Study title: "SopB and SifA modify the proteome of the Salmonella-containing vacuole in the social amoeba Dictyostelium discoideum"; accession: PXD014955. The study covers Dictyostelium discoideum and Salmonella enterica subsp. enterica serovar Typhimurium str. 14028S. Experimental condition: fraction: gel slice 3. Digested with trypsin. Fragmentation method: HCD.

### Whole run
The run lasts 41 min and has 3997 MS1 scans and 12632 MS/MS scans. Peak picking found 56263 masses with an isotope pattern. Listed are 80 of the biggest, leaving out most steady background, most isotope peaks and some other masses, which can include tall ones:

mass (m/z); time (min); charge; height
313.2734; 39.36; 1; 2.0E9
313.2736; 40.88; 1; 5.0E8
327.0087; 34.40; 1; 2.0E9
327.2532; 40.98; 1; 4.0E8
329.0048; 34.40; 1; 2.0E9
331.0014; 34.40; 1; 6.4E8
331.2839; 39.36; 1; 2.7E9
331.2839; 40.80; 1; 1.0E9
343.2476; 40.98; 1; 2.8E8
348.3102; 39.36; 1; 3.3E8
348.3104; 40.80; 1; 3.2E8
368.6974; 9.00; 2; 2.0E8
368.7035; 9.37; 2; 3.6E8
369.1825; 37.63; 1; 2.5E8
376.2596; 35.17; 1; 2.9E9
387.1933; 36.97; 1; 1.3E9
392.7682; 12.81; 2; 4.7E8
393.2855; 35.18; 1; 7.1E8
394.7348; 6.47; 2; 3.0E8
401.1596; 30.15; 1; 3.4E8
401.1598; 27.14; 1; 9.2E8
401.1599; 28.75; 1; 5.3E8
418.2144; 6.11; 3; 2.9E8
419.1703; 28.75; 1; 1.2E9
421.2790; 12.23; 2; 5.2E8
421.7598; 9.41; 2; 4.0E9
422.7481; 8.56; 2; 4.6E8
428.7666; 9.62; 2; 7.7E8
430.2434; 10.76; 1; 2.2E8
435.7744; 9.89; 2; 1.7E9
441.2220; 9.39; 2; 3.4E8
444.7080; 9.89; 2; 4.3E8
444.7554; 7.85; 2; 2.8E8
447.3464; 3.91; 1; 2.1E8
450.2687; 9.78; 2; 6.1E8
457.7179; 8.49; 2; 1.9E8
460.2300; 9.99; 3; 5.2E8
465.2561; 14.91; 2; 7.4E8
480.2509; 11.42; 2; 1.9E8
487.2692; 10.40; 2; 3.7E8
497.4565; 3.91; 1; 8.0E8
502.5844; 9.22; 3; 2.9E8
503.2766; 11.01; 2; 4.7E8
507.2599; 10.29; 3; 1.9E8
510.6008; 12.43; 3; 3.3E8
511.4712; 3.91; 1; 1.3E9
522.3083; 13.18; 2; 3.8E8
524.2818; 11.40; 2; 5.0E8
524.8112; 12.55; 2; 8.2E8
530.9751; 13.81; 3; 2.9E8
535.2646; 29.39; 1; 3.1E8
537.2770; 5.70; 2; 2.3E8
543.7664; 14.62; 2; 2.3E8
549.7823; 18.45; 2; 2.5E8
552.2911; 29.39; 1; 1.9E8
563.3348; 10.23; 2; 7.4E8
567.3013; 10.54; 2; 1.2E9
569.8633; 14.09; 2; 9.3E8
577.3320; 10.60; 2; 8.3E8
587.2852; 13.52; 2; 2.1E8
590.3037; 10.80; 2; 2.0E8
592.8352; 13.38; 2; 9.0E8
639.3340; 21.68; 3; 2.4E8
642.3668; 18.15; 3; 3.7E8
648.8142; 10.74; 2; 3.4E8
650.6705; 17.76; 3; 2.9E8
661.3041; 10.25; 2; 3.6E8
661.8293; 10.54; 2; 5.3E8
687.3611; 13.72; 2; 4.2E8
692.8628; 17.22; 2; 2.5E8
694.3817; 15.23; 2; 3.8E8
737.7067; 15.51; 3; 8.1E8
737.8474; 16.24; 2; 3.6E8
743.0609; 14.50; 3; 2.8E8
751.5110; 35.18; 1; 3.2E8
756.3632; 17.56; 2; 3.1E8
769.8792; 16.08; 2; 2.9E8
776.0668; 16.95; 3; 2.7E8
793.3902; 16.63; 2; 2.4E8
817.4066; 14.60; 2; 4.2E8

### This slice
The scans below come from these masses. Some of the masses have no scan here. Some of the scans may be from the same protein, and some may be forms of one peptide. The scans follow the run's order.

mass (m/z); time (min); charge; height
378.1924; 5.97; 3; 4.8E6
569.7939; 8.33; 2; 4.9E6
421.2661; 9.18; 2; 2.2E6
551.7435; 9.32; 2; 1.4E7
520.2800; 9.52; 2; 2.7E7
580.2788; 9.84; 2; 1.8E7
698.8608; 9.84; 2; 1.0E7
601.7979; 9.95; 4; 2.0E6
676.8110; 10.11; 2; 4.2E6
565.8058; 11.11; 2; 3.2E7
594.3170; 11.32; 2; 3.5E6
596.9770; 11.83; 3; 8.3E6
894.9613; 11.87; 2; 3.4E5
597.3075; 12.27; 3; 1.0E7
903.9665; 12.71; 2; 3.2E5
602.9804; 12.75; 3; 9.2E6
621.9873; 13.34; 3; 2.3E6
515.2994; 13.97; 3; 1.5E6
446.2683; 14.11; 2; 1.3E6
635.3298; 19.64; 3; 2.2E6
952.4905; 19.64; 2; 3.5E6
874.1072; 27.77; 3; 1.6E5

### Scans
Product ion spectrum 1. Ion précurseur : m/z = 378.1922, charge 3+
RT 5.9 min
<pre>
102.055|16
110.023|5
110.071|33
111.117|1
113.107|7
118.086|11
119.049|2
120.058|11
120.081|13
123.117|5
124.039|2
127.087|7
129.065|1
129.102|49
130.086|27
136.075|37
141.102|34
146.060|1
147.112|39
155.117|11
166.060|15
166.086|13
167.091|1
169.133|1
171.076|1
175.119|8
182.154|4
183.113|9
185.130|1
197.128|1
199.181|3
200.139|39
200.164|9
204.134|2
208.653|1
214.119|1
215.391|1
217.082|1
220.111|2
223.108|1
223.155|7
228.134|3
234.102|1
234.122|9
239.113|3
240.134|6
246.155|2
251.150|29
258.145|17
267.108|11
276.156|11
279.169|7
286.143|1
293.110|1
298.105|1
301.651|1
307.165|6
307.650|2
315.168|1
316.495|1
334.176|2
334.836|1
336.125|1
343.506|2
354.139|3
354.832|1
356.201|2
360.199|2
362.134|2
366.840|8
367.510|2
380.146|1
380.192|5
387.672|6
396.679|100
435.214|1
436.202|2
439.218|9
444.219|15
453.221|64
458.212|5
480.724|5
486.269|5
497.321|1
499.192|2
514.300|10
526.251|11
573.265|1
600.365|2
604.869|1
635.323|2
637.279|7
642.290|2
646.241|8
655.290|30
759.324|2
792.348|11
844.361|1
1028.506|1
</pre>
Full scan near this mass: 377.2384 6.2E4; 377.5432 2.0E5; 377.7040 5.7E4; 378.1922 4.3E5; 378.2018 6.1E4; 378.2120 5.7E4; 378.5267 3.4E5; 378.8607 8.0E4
Ion assignments:
102.06: E immonium
110.07: H immonium
129.10: y_1-H2O
130.09: y_1-NH3
136.08: Y immonium
147.11: y_1
200.14: a_2
217.08: internal-ES
220.11: y_3^2
223.16: internal-IH-CO
228.13: b_2
239.11: internal-HE-CO
251.15: internal-IH
258.15: y_2-H2O
267.11: internal-HE
276.16: y_2
293.11: internal-YE
354.14: internal-HES
362.13: internal-ESY-H2O
380.15: internal-ESY
380.19: internal-IHE
387.67: y_6-H2O^2
396.68: y_6^2
439.22: y_3
444.22: y_7-H2O^2
453.22: y_7^2
526.25: y_4
637.28: y_5-H2O
655.29: y_5
792.35: y_6
Match: NIIHESYEK
Confidence: 0.99

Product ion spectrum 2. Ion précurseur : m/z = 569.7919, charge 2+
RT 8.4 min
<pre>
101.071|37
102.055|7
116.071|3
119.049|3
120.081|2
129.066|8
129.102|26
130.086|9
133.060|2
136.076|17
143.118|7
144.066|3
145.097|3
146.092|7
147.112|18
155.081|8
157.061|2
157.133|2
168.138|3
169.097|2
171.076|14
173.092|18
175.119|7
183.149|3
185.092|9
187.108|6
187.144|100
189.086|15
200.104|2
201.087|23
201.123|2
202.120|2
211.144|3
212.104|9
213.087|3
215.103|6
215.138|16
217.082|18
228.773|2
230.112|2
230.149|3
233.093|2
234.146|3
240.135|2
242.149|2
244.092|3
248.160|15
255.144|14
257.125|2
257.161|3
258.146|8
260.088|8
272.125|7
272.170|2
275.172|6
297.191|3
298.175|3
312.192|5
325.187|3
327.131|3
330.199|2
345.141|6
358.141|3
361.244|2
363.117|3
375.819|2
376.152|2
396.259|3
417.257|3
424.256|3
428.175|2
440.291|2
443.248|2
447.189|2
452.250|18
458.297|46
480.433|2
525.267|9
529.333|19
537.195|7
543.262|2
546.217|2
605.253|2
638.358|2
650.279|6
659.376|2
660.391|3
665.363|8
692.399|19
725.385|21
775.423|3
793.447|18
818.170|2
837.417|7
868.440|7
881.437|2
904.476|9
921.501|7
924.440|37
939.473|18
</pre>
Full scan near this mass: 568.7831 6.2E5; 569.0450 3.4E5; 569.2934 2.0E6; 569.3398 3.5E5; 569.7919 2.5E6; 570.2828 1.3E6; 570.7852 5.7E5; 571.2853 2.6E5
Ion assignments:
101.07: Q immonium
129.10: y_1-H2O
130.09: y_1-NH3
136.08: Y immonium
147.11: y_1
189.09: a_2
217.08: b_2
230.15: y_2-H2O
248.16: y_2
312.19: internal-PLT
327.13: b_3-H2O
345.14: b_3
361.24: y_3
428.18: b_4-H2O
452.25: y_8-H2O^2
458.30: y_4
529.33: y_5
692.40: y_6
793.45: y_7
904.48: y_8-NH3
921.50: y_8
Match: TDQTYAPLTK via the M+1 peak
Confidence: 0.99

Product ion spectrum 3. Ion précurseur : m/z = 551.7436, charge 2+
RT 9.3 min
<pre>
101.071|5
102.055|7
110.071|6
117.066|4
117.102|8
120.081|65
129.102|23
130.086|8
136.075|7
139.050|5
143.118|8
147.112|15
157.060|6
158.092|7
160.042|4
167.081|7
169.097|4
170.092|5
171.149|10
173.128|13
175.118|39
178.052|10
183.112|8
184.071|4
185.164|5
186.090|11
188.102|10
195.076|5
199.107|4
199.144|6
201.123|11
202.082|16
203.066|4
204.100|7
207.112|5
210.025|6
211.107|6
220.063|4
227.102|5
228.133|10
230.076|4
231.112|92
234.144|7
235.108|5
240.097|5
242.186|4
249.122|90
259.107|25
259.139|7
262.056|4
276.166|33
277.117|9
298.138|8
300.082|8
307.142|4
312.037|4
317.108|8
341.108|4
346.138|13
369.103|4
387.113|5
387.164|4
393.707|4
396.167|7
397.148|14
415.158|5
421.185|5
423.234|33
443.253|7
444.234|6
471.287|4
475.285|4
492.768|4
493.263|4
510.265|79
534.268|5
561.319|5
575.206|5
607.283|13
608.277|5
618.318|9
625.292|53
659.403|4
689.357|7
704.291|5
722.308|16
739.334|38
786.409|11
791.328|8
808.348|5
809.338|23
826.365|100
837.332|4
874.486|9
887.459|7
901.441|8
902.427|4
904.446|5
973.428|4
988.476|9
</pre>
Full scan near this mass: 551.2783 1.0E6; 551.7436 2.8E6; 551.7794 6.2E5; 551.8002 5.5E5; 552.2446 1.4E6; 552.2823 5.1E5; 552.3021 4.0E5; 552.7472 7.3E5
Ion assignments:
102.06: a_1
120.08: F immonium
158.09: y_1-NH3
175.12: y_1
184.07: internal-SN-H2O
202.08: internal-SN
203.07: internal-DS
207.11: internal-FS-CO
230.08: internal-ND
235.11: internal-FS
249.12: a_2
259.11: b_2-H2O
259.14: y_2-NH3
276.17: y_2
277.12: b_2
317.11: internal-SND
346.14: b_3-H2O
423.23: y_3
510.27: y_4
575.21: b_5-H2O
607.28: y_5-H2O
625.29: y_5
722.31: y_6-NH3
739.33: y_6
808.35: y_7-H2O
809.34: y_7-NH3
826.37: y_7
973.43: y_8
Match: EFSNDSFTR
Confidence: 0.99

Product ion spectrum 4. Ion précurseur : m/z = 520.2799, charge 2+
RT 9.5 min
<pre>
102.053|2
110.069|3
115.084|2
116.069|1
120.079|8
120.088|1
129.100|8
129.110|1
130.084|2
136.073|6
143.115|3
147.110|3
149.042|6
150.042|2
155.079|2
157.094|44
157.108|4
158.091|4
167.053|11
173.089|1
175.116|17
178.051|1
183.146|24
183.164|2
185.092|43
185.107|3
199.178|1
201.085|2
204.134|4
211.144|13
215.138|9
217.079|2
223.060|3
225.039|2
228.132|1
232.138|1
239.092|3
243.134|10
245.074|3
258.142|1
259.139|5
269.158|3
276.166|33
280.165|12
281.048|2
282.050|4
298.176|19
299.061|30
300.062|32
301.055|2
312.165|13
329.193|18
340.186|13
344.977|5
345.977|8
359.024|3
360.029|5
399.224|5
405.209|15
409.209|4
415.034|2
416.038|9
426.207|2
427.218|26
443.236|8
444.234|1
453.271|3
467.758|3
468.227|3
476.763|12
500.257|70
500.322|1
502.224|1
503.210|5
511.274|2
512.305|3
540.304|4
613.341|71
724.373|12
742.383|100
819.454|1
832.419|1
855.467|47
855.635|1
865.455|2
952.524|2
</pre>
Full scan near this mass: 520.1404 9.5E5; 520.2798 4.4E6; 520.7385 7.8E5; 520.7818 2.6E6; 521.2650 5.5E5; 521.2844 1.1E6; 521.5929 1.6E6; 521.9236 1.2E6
Ion assignments:
157.09: a_2
157.11: y_1-H2O
158.09: y_1-NH3
175.12: y_1
185.09: b_2
211.14: internal-PI
215.14: internal-IE-CO
232.14: y_2
243.13: internal-IE
280.17: b_3-H2O
298.18: b_3
312.17: y_3-NH3
329.19: y_3
340.19: internal-PIE
399.22: a_4
409.21: b_4-H2O
426.21: y_4-NH3
427.22: b_4
443.24: y_4
453.27: internal-PIEL
467.76: y_9-H2O^2
476.76: y_9^2
500.26: y_5
511.27: precursor-H2O^2
512.31: a_5
540.30: b_5
613.34: y_6
724.37: y_7-H2O
742.38: y_7
855.47: y_8
952.52: y_9
Match: SPIELGNPGR
Confidence: 0.99

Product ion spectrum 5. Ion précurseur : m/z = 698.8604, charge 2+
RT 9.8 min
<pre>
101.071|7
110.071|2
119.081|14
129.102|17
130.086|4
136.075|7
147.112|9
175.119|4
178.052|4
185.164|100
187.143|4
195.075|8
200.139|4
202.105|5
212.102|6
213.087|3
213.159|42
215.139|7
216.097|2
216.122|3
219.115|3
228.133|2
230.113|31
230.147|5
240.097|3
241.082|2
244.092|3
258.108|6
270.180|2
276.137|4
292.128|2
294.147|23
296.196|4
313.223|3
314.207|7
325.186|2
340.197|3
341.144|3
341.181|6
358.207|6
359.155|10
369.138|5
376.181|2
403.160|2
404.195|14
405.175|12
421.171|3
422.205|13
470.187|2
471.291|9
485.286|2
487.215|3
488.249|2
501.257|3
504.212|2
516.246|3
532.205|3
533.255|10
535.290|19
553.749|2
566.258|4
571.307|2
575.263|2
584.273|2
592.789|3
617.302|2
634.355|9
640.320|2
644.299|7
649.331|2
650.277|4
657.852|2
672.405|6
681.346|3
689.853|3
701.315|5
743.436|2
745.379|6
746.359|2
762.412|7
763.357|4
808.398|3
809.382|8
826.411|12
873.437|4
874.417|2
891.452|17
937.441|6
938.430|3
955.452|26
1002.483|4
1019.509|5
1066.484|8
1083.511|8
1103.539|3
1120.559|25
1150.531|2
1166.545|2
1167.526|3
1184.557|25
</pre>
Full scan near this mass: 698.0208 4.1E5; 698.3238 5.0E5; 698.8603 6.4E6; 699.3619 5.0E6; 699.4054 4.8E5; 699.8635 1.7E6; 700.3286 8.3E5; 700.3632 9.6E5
Ion assignments:
101.07: Q immonium
129.10: y_1-H2O
130.09: y_1-NH3
136.08: Y immonium
147.11: y_1
185.16: a_2
187.14: internal-IT-CO
212.10: internal-TQ-H2O
213.16: b_2
215.14: internal-IT
230.11: internal-TQ
230.15: y_2-CH4SO
240.10: internal-QE-H2O
258.11: internal-QE
276.14: y_2-H2O
292.13: internal-QY
294.15: y_2
296.20: b_3-H2O
314.21: b_3
341.14: internal-TQE-H2O
358.21: y_3-CH4SO
359.16: internal-TQE
403.16: internal-EQY-H2O
404.20: y_3-H2O
405.18: y_3-NH3
421.17: internal-EQY
422.21: y_3
471.29: y_4-CH4SO
487.22: internal-TQEQ
533.26: y_8-H2O^2
535.29: y_4
571.31: b_5
584.27: y_9-NH3^2
592.79: y_9^2
634.36: y_5-CH4SO
640.32: y_10-H2O^2
649.33: y_10^2
689.85: precursor-H2O^2
762.41: y_6-CH4SO
809.38: y_6-NH3
826.41: y_6
891.45: y_7-CH4SO
937.44: y_7-H2O
938.43: y_7-NH3
955.45: y_7
1019.51: y_8-CH4SO
1066.48: y_8-NH3
1083.51: y_8
1120.56: y_9-CH4SO
1166.55: y_9-H2O
1167.53: y_9-NH3
1184.56: y_9
Match: VITQEQYLQM(ox)K
Confidence: 0.99

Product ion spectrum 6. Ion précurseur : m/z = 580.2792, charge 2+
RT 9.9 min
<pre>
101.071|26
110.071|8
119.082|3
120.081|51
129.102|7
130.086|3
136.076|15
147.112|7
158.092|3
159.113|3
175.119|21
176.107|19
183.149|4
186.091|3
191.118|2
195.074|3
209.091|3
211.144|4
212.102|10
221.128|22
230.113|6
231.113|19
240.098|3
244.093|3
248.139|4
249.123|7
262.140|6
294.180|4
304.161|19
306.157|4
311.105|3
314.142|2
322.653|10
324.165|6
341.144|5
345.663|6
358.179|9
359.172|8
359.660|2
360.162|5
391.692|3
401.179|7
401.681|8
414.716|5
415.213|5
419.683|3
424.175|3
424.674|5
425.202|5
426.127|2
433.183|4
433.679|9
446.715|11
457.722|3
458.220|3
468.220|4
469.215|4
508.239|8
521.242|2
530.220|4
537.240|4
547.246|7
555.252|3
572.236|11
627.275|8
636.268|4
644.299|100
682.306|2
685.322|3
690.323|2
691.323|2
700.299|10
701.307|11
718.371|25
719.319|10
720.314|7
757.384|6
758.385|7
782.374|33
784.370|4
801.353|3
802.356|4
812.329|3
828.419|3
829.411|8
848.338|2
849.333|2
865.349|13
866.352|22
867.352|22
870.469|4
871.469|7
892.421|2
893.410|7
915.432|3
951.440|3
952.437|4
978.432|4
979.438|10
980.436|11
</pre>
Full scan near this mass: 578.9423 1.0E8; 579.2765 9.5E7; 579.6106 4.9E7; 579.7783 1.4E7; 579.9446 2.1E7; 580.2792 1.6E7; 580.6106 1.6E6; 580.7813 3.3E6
Ion assignments:
101.07: Q immonium
120.08: F immonium
129.10: y_1-H2O
130.09: y_1-NH3
136.08: Y immonium
147.11: y_1
221.13: a_2
231.11: b_2-H2O
249.12: b_2
262.14: y_2
358.18: internal-PIM(ox)
359.17: b_3-H2O
391.69: y_6^2
425.20: y_3
446.72: y_7-H2O^2
508.24: y_4-CH4SO
521.24: internal-PIM(ox)Y
572.24: y_4
636.27: internal-PIM(ox)YD
685.32: y_5
718.37: y_6-CH4SO
782.37: y_6
892.42: y_7-H2O
893.41: y_7-NH3
Match: FTQPIM(ox)YDK via the M+1 peak
Confidence: 0.99

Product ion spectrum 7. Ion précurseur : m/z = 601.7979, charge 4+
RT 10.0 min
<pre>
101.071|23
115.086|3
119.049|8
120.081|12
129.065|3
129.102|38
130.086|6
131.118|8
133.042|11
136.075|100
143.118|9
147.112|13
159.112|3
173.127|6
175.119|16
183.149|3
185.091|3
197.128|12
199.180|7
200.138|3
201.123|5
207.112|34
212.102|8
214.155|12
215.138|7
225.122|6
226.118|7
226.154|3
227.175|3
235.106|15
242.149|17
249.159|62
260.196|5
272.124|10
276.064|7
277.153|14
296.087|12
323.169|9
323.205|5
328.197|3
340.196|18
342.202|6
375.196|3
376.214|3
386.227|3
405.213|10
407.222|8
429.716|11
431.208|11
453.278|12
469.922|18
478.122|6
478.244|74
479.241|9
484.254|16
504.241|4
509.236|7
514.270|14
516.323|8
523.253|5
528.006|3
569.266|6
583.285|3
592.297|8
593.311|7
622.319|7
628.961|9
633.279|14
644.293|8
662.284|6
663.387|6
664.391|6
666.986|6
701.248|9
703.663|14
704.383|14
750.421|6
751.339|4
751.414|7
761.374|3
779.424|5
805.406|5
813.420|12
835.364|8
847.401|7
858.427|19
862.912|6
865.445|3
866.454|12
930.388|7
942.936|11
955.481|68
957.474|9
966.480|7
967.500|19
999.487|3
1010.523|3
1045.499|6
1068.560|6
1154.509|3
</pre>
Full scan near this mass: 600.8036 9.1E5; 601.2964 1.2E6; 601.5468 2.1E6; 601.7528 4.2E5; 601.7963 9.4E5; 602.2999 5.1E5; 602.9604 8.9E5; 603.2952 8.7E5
Ion assignments:
101.07: Q immonium
133.04: C(cam) immonium
136.08: Y immonium
175.12: y_1
212.10: internal-PN
214.16: internal-LQ-CO
226.15: internal-PK
242.15: internal-LQ
249.16: a_2
276.06: internal-C(cam)D
277.15: b_2
323.21: internal-PPK
340.20: internal-PNK
375.20: y_3
405.21: b_3
429.72: y_7^2
453.28: internal-PNKI
469.92: y_12^3
478.12: internal-C(cam)DSD
478.24: y_8^2
504.24: y_4
628.96: y_16^3
633.28: y_5
704.38: y_12^2
761.37: y_6
805.41: y_14^2
858.43: y_7
862.91: y_15^2
942.94: y_16^2
955.48: y_8
999.49: y_17^2
1068.56: y_9
Match: YLQLC(cam)DSDPNKIPPKEEAER via the M+2 peak
Confidence: 0.99

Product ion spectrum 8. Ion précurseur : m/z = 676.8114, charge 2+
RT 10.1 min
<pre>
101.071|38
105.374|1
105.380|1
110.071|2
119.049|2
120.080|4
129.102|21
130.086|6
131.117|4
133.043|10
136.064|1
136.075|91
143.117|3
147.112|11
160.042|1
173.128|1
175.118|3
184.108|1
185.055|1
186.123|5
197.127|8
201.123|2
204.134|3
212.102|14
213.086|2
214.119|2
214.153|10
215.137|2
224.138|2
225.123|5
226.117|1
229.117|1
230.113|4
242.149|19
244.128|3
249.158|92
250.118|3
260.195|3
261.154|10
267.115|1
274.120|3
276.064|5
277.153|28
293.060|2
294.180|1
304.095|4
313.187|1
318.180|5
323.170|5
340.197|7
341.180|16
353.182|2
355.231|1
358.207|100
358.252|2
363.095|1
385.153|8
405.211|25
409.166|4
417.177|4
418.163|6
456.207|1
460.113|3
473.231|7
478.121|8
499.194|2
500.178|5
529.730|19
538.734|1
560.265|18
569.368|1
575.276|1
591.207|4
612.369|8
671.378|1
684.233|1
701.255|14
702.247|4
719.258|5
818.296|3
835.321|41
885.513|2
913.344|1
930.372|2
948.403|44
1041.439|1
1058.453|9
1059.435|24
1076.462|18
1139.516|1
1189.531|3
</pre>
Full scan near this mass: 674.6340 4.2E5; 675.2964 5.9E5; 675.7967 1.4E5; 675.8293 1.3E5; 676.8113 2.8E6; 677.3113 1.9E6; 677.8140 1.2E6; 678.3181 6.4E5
Ion assignments:
101.07: Q immonium
129.10: y_1-H2O
130.09: y_1-NH3
133.04: C(cam) immonium
136.08: Y immonium
147.11: y_1
184.11: internal-PN-CO
212.10: internal-PN
213.09: internal-DP
214.15: internal-LQ-CO
242.15: internal-LQ
244.13: y_2-NH3
249.16: a_2
261.15: y_2
274.12: internal-LC(cam)
276.06: internal-C(cam)D
277.15: b_2
340.20: y_3-H2O
341.18: y_3-NH3
355.23: internal-LQL
358.21: y_3
363.10: internal-C(cam)DS
405.21: b_3
418.16: y_7^2
456.21: y_4-NH3
473.23: y_4
478.12: internal-C(cam)DSD
529.73: y_9-H2O^2
538.73: y_9^2
560.27: y_5
818.30: y_7-NH3
835.32: y_7
948.40: y_8
1058.45: y_9-H2O
1059.44: y_9-NH3
1076.46: y_9
Match: YLQLC(cam)DSDPNK
Confidence: 0.99

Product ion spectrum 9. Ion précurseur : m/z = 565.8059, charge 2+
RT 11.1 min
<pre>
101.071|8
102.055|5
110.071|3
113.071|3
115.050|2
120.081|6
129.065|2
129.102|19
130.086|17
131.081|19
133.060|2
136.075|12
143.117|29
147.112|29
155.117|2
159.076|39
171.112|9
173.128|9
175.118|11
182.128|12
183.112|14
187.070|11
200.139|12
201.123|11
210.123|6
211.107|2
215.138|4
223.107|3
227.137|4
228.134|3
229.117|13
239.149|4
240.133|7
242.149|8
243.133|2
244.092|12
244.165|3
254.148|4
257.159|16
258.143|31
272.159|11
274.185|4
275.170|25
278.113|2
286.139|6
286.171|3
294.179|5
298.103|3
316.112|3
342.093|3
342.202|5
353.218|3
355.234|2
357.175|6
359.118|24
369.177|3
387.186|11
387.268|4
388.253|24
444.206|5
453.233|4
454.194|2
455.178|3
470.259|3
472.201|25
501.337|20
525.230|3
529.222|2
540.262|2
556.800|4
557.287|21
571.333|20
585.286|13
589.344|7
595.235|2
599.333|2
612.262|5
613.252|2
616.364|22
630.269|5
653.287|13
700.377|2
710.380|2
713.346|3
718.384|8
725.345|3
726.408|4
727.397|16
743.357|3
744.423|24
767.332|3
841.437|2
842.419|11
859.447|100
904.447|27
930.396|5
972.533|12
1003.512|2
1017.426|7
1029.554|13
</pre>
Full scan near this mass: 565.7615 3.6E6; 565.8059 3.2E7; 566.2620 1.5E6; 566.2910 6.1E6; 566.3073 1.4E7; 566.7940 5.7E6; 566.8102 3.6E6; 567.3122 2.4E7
Ion assignments:
101.07: Q immonium
129.10: y_1-H2O
130.09: y_1-NH3
131.08: a_2
143.12: internal-GI-CO
147.11: y_1
159.08: b_2
171.11: internal-GI
201.12: internal-ID-CO
229.12: internal-ID
242.15: internal-LQ
244.09: internal-DQ
244.17: a_3
254.15: b_3-H2O
257.16: y_2-H2O
258.14: y_2-NH3
272.16: b_3
275.17: y_2
286.14: internal-GID
342.20: internal-DLL
355.23: internal-LLQ
357.18: internal-IDQ
359.12: internal-DQD
369.18: b_4-H2O
387.19: b_4
388.25: y_3
470.26: internal-QDLL
472.20: internal-IDQD
501.34: y_4
556.80: precursor-H2O^2
557.29: precursor-NH3^2
599.33: y_5-NH3
612.26: b_6-H2O
616.36: y_5
630.27: b_6
725.35: b_7-H2O
726.41: y_6-H2O
727.40: y_6-NH3
743.36: b_7
744.42: y_6
841.44: y_7-H2O
842.42: y_7-NH3
859.45: y_7
972.53: y_8
1029.55: y_9
Match: TGIDQDLLQK
Confidence: 0.99

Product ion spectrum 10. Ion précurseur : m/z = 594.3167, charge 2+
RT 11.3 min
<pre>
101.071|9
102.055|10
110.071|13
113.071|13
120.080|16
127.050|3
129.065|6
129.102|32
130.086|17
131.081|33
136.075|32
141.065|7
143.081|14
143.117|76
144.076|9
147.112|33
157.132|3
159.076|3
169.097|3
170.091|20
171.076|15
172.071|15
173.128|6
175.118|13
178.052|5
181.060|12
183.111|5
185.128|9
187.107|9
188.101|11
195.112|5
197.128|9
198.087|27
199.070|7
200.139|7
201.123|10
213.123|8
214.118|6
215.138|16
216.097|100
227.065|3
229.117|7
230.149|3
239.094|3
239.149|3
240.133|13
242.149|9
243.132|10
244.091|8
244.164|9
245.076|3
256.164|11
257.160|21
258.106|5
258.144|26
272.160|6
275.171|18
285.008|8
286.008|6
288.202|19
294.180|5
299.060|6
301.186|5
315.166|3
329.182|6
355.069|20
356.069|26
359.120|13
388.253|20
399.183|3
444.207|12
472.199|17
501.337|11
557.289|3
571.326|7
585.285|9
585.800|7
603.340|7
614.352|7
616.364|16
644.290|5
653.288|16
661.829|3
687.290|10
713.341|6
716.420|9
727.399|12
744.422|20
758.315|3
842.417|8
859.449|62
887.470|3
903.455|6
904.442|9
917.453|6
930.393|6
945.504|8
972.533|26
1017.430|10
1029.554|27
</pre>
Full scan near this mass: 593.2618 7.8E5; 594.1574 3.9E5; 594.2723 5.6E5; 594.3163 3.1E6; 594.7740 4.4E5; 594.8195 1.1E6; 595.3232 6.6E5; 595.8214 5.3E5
Compared with scan 9, this peptide measures about 57.02 Da heavier. The peaks in common include scan 9's y_2, y_3, y_4, y_5, y_6, y_7, y_8 and y_9. Moved by the same mass: that scan's b_2 to 216.10, b_3 to 329.18, b_4 to 444.21, b_6 to 687.29.
Ion assignments:
101.07: Q immonium
129.10: y_1-H2O
130.09: y_1-NH3
131.08: a_1
147.11: y_1
159.08: b_1
188.10: a_2
198.09: b_2-H2O
216.10: b_2
257.16: y_2-H2O
258.14: y_2-NH3
275.17: y_2
301.19: a_3
329.18: b_3
359.12: internal-DQD
388.25: y_3
444.21: b_4
472.20: internal-IDQD
501.34: y_4
585.80: precursor-NH3^2
616.36: y_5
687.29: b_6
727.40: y_6-NH3
744.42: y_6
842.42: y_7-NH3
859.45: y_7
972.53: y_8
1029.55: y_9
Match: (cam)-TGIDQDLLQK
Confidence: 0.90

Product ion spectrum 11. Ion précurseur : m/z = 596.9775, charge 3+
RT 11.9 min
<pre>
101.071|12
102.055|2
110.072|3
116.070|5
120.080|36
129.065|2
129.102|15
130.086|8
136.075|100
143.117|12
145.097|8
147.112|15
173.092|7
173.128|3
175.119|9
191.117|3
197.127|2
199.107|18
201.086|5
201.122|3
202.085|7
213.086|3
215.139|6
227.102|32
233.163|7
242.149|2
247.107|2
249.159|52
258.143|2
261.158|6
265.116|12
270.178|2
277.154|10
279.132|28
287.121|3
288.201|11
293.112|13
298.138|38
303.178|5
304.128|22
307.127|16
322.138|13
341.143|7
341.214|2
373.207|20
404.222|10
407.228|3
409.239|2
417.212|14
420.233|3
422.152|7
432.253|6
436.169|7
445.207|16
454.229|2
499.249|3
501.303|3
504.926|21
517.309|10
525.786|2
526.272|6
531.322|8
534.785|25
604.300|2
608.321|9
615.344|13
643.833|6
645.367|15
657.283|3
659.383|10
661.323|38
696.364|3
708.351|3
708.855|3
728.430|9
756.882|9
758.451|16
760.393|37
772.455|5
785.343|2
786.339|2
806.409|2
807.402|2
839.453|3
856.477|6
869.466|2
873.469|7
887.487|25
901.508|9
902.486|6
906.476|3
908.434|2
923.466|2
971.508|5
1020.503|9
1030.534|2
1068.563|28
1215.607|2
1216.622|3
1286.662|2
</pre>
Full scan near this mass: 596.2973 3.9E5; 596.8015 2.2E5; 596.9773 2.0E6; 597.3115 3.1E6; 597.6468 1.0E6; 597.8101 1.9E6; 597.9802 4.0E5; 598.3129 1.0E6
Ion assignments:
101.07: Q immonium
102.06: E immonium
120.08: F immonium
129.10: y_1-H2O
130.09: y_1-NH3
136.08: Y immonium
147.11: y_1
242.15: y_4-H2O^2
249.16: a_2
258.14: y_2-H2O
277.15: b_2
298.14: internal-PEA
341.14: internal-PDQ
373.21: y_3
420.23: y_7-NH3^2
445.21: internal-PEAF
454.23: internal-PDQI
501.30: y_4
504.93: y_13^3
525.79: y_9-H2O^2
526.27: y_9-NH3^2
534.79: y_9^2
608.32: y_10^2
615.34: y_5
643.83: y_11^2
657.28: internal-PEAFPD
696.36: internal-PDQINK
708.35: y_12^2
708.86: b_12^2
728.43: y_6
756.88: y_13^2
839.45: y_7-NH3
856.48: y_7
971.51: y_8
1068.56: y_9
1215.61: y_10
1286.66: y_11
Match: LYPEAFPDQINKPEK
Confidence: 0.99

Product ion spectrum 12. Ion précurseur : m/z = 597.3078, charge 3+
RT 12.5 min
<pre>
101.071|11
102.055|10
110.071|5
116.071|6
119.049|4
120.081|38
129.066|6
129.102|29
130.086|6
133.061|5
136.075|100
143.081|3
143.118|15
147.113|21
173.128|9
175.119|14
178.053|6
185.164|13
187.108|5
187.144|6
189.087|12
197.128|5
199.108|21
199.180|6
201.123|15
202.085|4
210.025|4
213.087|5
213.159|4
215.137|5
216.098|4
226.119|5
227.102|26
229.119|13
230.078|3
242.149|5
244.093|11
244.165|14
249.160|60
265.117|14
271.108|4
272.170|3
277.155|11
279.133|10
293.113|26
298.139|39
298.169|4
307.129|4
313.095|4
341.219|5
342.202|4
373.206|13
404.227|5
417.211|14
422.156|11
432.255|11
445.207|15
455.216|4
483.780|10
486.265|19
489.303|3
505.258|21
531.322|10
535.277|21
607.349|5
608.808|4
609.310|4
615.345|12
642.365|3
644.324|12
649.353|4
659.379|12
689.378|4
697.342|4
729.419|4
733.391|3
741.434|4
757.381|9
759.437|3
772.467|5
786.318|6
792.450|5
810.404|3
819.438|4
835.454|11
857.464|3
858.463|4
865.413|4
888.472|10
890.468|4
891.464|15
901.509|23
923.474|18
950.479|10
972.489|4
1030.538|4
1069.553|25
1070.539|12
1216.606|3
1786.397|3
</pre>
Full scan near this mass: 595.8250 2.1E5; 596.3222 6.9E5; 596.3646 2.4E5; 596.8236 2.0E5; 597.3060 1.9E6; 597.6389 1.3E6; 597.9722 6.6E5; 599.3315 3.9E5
Against scan 11, this peptide measures about 0.99 Da heavier. The peaks in common include scan 11's b_2, y_1, y_3 and y_5. Shifted by that mass, divided by the ion's charge: scan 11's y_7 to 857.46, y_8 to 972.49, y_9 to 1069.55, y_9^2 to 535.28, y_10 to 1216.61.
Ion assignments:
102.06: E immonium
120.08: F immonium
129.10: y_1-H2O
130.09: y_1-NH3
136.08: Y immonium
147.11: y_1
187.11: y_3^2
242.15: y_4-H2O^2
249.16: a_2
277.16: b_2
298.14: internal-PEA
373.21: y_3
445.21: internal-PEAF
505.26: y_13^3
535.28: y_9^2
608.81: y_10^2
609.31: y_10^2 13C
615.35: y_5
644.32: y_11^2
757.38: y_13^2
857.46: y_7
972.49: y_8
1069.55: y_9
1216.61: y_10
Match: LYPEAFPDQ(deam)INKPEK
Confidence: 0.80
Lower-ranked matches: LYPEAFPDQIN(deam)KPEK - 0.05
Same sequence; the site is what is uncertain.

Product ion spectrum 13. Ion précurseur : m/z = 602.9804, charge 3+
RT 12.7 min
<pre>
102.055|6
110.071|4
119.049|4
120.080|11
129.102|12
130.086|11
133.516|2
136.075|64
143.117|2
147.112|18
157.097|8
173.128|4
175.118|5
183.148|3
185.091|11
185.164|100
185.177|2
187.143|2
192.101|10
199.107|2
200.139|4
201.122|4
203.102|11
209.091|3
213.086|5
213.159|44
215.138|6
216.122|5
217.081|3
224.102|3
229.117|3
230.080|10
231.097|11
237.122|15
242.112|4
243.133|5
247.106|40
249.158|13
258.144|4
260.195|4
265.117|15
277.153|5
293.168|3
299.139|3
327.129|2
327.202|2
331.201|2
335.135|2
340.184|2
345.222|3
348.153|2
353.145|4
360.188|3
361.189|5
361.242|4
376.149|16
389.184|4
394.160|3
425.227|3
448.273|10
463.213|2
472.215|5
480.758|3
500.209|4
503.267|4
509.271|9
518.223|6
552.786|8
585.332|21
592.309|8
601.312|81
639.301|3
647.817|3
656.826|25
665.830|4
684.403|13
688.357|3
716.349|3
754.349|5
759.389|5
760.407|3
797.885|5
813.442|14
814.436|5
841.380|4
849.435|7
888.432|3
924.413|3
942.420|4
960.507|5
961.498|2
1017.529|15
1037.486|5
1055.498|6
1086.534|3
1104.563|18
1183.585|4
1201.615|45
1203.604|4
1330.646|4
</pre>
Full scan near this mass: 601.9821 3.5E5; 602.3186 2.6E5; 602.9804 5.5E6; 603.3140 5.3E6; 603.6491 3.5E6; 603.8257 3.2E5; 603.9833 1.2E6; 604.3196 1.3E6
Ion assignments:
102.06: E immonium
110.07: H immonium
120.08: F immonium
129.10: y_1-H2O
130.09: y_1-NH3
136.08: Y immonium
147.11: y_1
157.10: internal-PS-CO
185.09: internal-PS
185.16: a_2
187.14: internal-TI-CO
201.12: internal-EV-CO
203.10: internal-TE-CO
213.09: internal-TE-H2O
213.16: b_2
215.14: internal-TI
224.10: internal-PSG-H2O
229.12: internal-EV
231.10: internal-TE
237.12: internal-YT-CO
242.11: internal-PSG
247.11: internal-YT-H2O
249.16: internal-LY-CO
260.20: y_2
265.12: internal-YT
277.15: internal-LY
293.17: y_5^2
361.24: y_3
376.15: internal-YTE-H2O
394.16: internal-YTE
448.27: y_4
480.76: y_8^2
509.27: y_9^2
518.22: internal-PSGFE
552.79: y_10^2
585.33: y_5
592.31: y_11-H2O^2
601.31: y_11^2
656.83: y_12-H2O^2
665.83: y_12^2
684.40: y_6
716.35: y_13^2
797.89: y_14^2
813.44: y_7
960.51: y_8
1017.53: y_9
1104.56: y_10
1201.62: y_11
1330.65: y_12
Match: VLYTEPSGFEVHSTIK
Confidence: 0.99

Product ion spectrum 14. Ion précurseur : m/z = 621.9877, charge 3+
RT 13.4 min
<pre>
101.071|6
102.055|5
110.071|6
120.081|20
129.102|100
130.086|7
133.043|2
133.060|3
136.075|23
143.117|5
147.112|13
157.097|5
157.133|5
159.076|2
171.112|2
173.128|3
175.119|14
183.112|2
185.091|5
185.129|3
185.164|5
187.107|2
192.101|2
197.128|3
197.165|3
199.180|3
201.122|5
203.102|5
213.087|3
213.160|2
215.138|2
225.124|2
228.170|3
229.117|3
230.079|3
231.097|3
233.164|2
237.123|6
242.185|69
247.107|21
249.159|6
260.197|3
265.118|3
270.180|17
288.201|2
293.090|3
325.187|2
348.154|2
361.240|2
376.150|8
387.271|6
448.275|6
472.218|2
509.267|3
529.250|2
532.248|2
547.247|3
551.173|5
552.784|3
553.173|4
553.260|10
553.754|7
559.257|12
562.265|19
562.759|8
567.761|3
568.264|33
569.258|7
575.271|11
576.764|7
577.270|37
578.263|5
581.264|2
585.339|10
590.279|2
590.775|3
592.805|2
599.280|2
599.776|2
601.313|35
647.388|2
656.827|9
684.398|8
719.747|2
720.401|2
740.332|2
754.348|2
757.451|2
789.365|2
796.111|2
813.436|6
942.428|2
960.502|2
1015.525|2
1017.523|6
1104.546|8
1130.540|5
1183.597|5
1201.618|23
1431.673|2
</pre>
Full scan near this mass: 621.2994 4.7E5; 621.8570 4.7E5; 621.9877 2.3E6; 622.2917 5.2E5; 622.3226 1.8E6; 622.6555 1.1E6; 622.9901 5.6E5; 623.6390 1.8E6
Compared with scan 13, the neutral mass is about 57.02 Da heavier. Shared peaks include scan 13's y_6, y_7, y_8, y_9, y_9^2, y_10^2, y_11 and y_11^2. Moved by the same mass: that scan's b_2 to 270.18.
Ion assignments:
102.06: E immonium
110.07: H immonium
120.08: F immonium
129.10: a_1
130.09: y_1-NH3
136.08: Y immonium
147.11: y_1
157.10: b_1
185.09: internal-PS
197.13: internal-TI-H2O
201.12: internal-EV-CO
203.10: internal-TE-CO
213.09: internal-TE-H2O
215.14: internal-TI
229.12: internal-EV
231.10: internal-TE
237.12: internal-YT-CO
242.19: a_2
247.11: internal-YT-H2O
260.20: y_2
265.12: internal-YT
270.18: b_2
361.24: y_3
448.28: y_4
509.27: y_9^2
552.78: y_10^2
585.34: y_5
592.81: y_11-NH3^2
601.31: y_11^2
656.83: y_12-H2O^2
684.40: y_6
789.37: y_14-NH3^2
813.44: y_7
960.50: y_8
1017.52: y_9
1183.60: y_11-H2O
1201.62: y_11
Match: (cam)-VLYTEPSGFEVHSTIK
Confidence: 0.90

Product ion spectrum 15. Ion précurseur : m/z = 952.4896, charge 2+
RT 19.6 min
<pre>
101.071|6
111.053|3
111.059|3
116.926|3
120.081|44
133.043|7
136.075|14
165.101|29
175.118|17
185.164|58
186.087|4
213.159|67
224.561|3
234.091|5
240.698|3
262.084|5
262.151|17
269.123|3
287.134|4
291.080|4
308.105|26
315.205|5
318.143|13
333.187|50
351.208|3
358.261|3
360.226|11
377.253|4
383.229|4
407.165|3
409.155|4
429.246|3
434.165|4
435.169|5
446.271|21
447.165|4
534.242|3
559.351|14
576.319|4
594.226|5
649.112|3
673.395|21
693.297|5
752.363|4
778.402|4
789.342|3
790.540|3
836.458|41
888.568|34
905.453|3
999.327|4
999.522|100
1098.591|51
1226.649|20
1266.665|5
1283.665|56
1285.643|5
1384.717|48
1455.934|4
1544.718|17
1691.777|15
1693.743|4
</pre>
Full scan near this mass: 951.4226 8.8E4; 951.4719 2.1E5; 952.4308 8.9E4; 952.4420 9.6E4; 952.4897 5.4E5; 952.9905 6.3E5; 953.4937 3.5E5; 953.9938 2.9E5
Ion assignments:
101.07: Q immonium
120.08: F immonium
133.04: C(cam) immonium
136.08: Y immonium
175.12: y_1
185.16: a_2
186.09: internal-GQ
213.16: b_2
234.09: internal-C(cam)T-CO
262.08: internal-C(cam)T
262.15: y_2
269.12: internal-TGQ-H2O
287.13: internal-TGQ
308.11: internal-FC(cam)
333.19: y_3
360.23: b_3
409.16: internal-FC(cam)T
429.25: y_4-NH3
446.27: y_4
447.17: internal-C(cam)TGQ
559.35: y_5
673.40: y_6
836.46: y_7
905.45: b_8
999.52: y_8
1098.59: y_9
1226.65: y_10
1283.67: y_11
1384.72: y_12
Match: IVFC(cam)TGQVYYNLIASR
Confidence: 0.99

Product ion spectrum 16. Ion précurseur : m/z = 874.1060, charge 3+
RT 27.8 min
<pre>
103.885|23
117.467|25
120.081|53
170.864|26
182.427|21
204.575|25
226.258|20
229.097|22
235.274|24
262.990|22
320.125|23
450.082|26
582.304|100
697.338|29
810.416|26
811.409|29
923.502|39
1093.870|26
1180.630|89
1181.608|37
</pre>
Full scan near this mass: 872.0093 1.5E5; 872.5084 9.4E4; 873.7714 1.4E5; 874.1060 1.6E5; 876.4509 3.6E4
Ion assignments:
120.08: F immonium
320.13: internal-GFD
582.30: y_5
697.34: y_6
810.42: y_7
923.50: y_8
1180.63: y_11
Match: GTGFDWATAEALAFGSLLLDGNHVR via the M+2 peak
Confidence: 0.60

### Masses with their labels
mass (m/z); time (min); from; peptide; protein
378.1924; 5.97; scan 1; NIIHESYEK; ogdh
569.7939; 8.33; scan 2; TDQTYAPLTK via the M+1 peak; ogdh
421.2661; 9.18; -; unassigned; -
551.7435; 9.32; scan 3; EFSNDSFTR; ogdh
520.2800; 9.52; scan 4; SPIELGNPGR; ogdh
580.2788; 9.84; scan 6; FTQPIM(ox)YDK via the M+1 peak; ogdh
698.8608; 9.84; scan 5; VITQEQYLQM(ox)K; ogdh
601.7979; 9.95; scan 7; YLQLC(cam)DSDPNKIPPKEEAER via the M+2 peak; ogdh
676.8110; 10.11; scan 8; YLQLC(cam)DSDPNK; ogdh
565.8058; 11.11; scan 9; TGIDQDLLQK; ogdh
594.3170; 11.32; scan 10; (cam)-TGIDQDLLQK; ogdh
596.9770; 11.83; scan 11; LYPEAFPDQINKPEK; ogdh
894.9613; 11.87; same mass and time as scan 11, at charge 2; LYPEAFPDQINKPEK; ogdh
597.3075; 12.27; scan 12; LYPEAFPDQ(deam)INKPEK (site uncertain); ogdh
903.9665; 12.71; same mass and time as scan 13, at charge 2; VLYTEPSGFEVHSTIK; ogdh
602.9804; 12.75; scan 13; VLYTEPSGFEVHSTIK; ogdh
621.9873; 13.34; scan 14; (cam)-VLYTEPSGFEVHSTIK; ogdh
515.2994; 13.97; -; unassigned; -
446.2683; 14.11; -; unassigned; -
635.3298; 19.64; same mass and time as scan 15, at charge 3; IVFC(cam)TGQVYYNLIASR; ogdh
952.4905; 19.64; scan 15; IVFC(cam)TGQVYYNLIASR; ogdh
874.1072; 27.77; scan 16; GTGFDWATAEALAFGSLLLDGNHVR via the M+2 peak (uncertain); ogdh, if the peptide is right

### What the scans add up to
- Scans 1, 2, 3, 4, 5, 6, 7, 8, 9, 10, 11, 12, 13, 14 and 15: 12 peptides of 2-oxoglutarate dehydrogenase, mitochondrial (ogdh, Q54JE4). These scans cover residues 513-521, 541-560, 585-604, 608-623, 683-692, 790-809, 864-887 and 891-906 of its 1013 residues. Scan 16 may belong here too.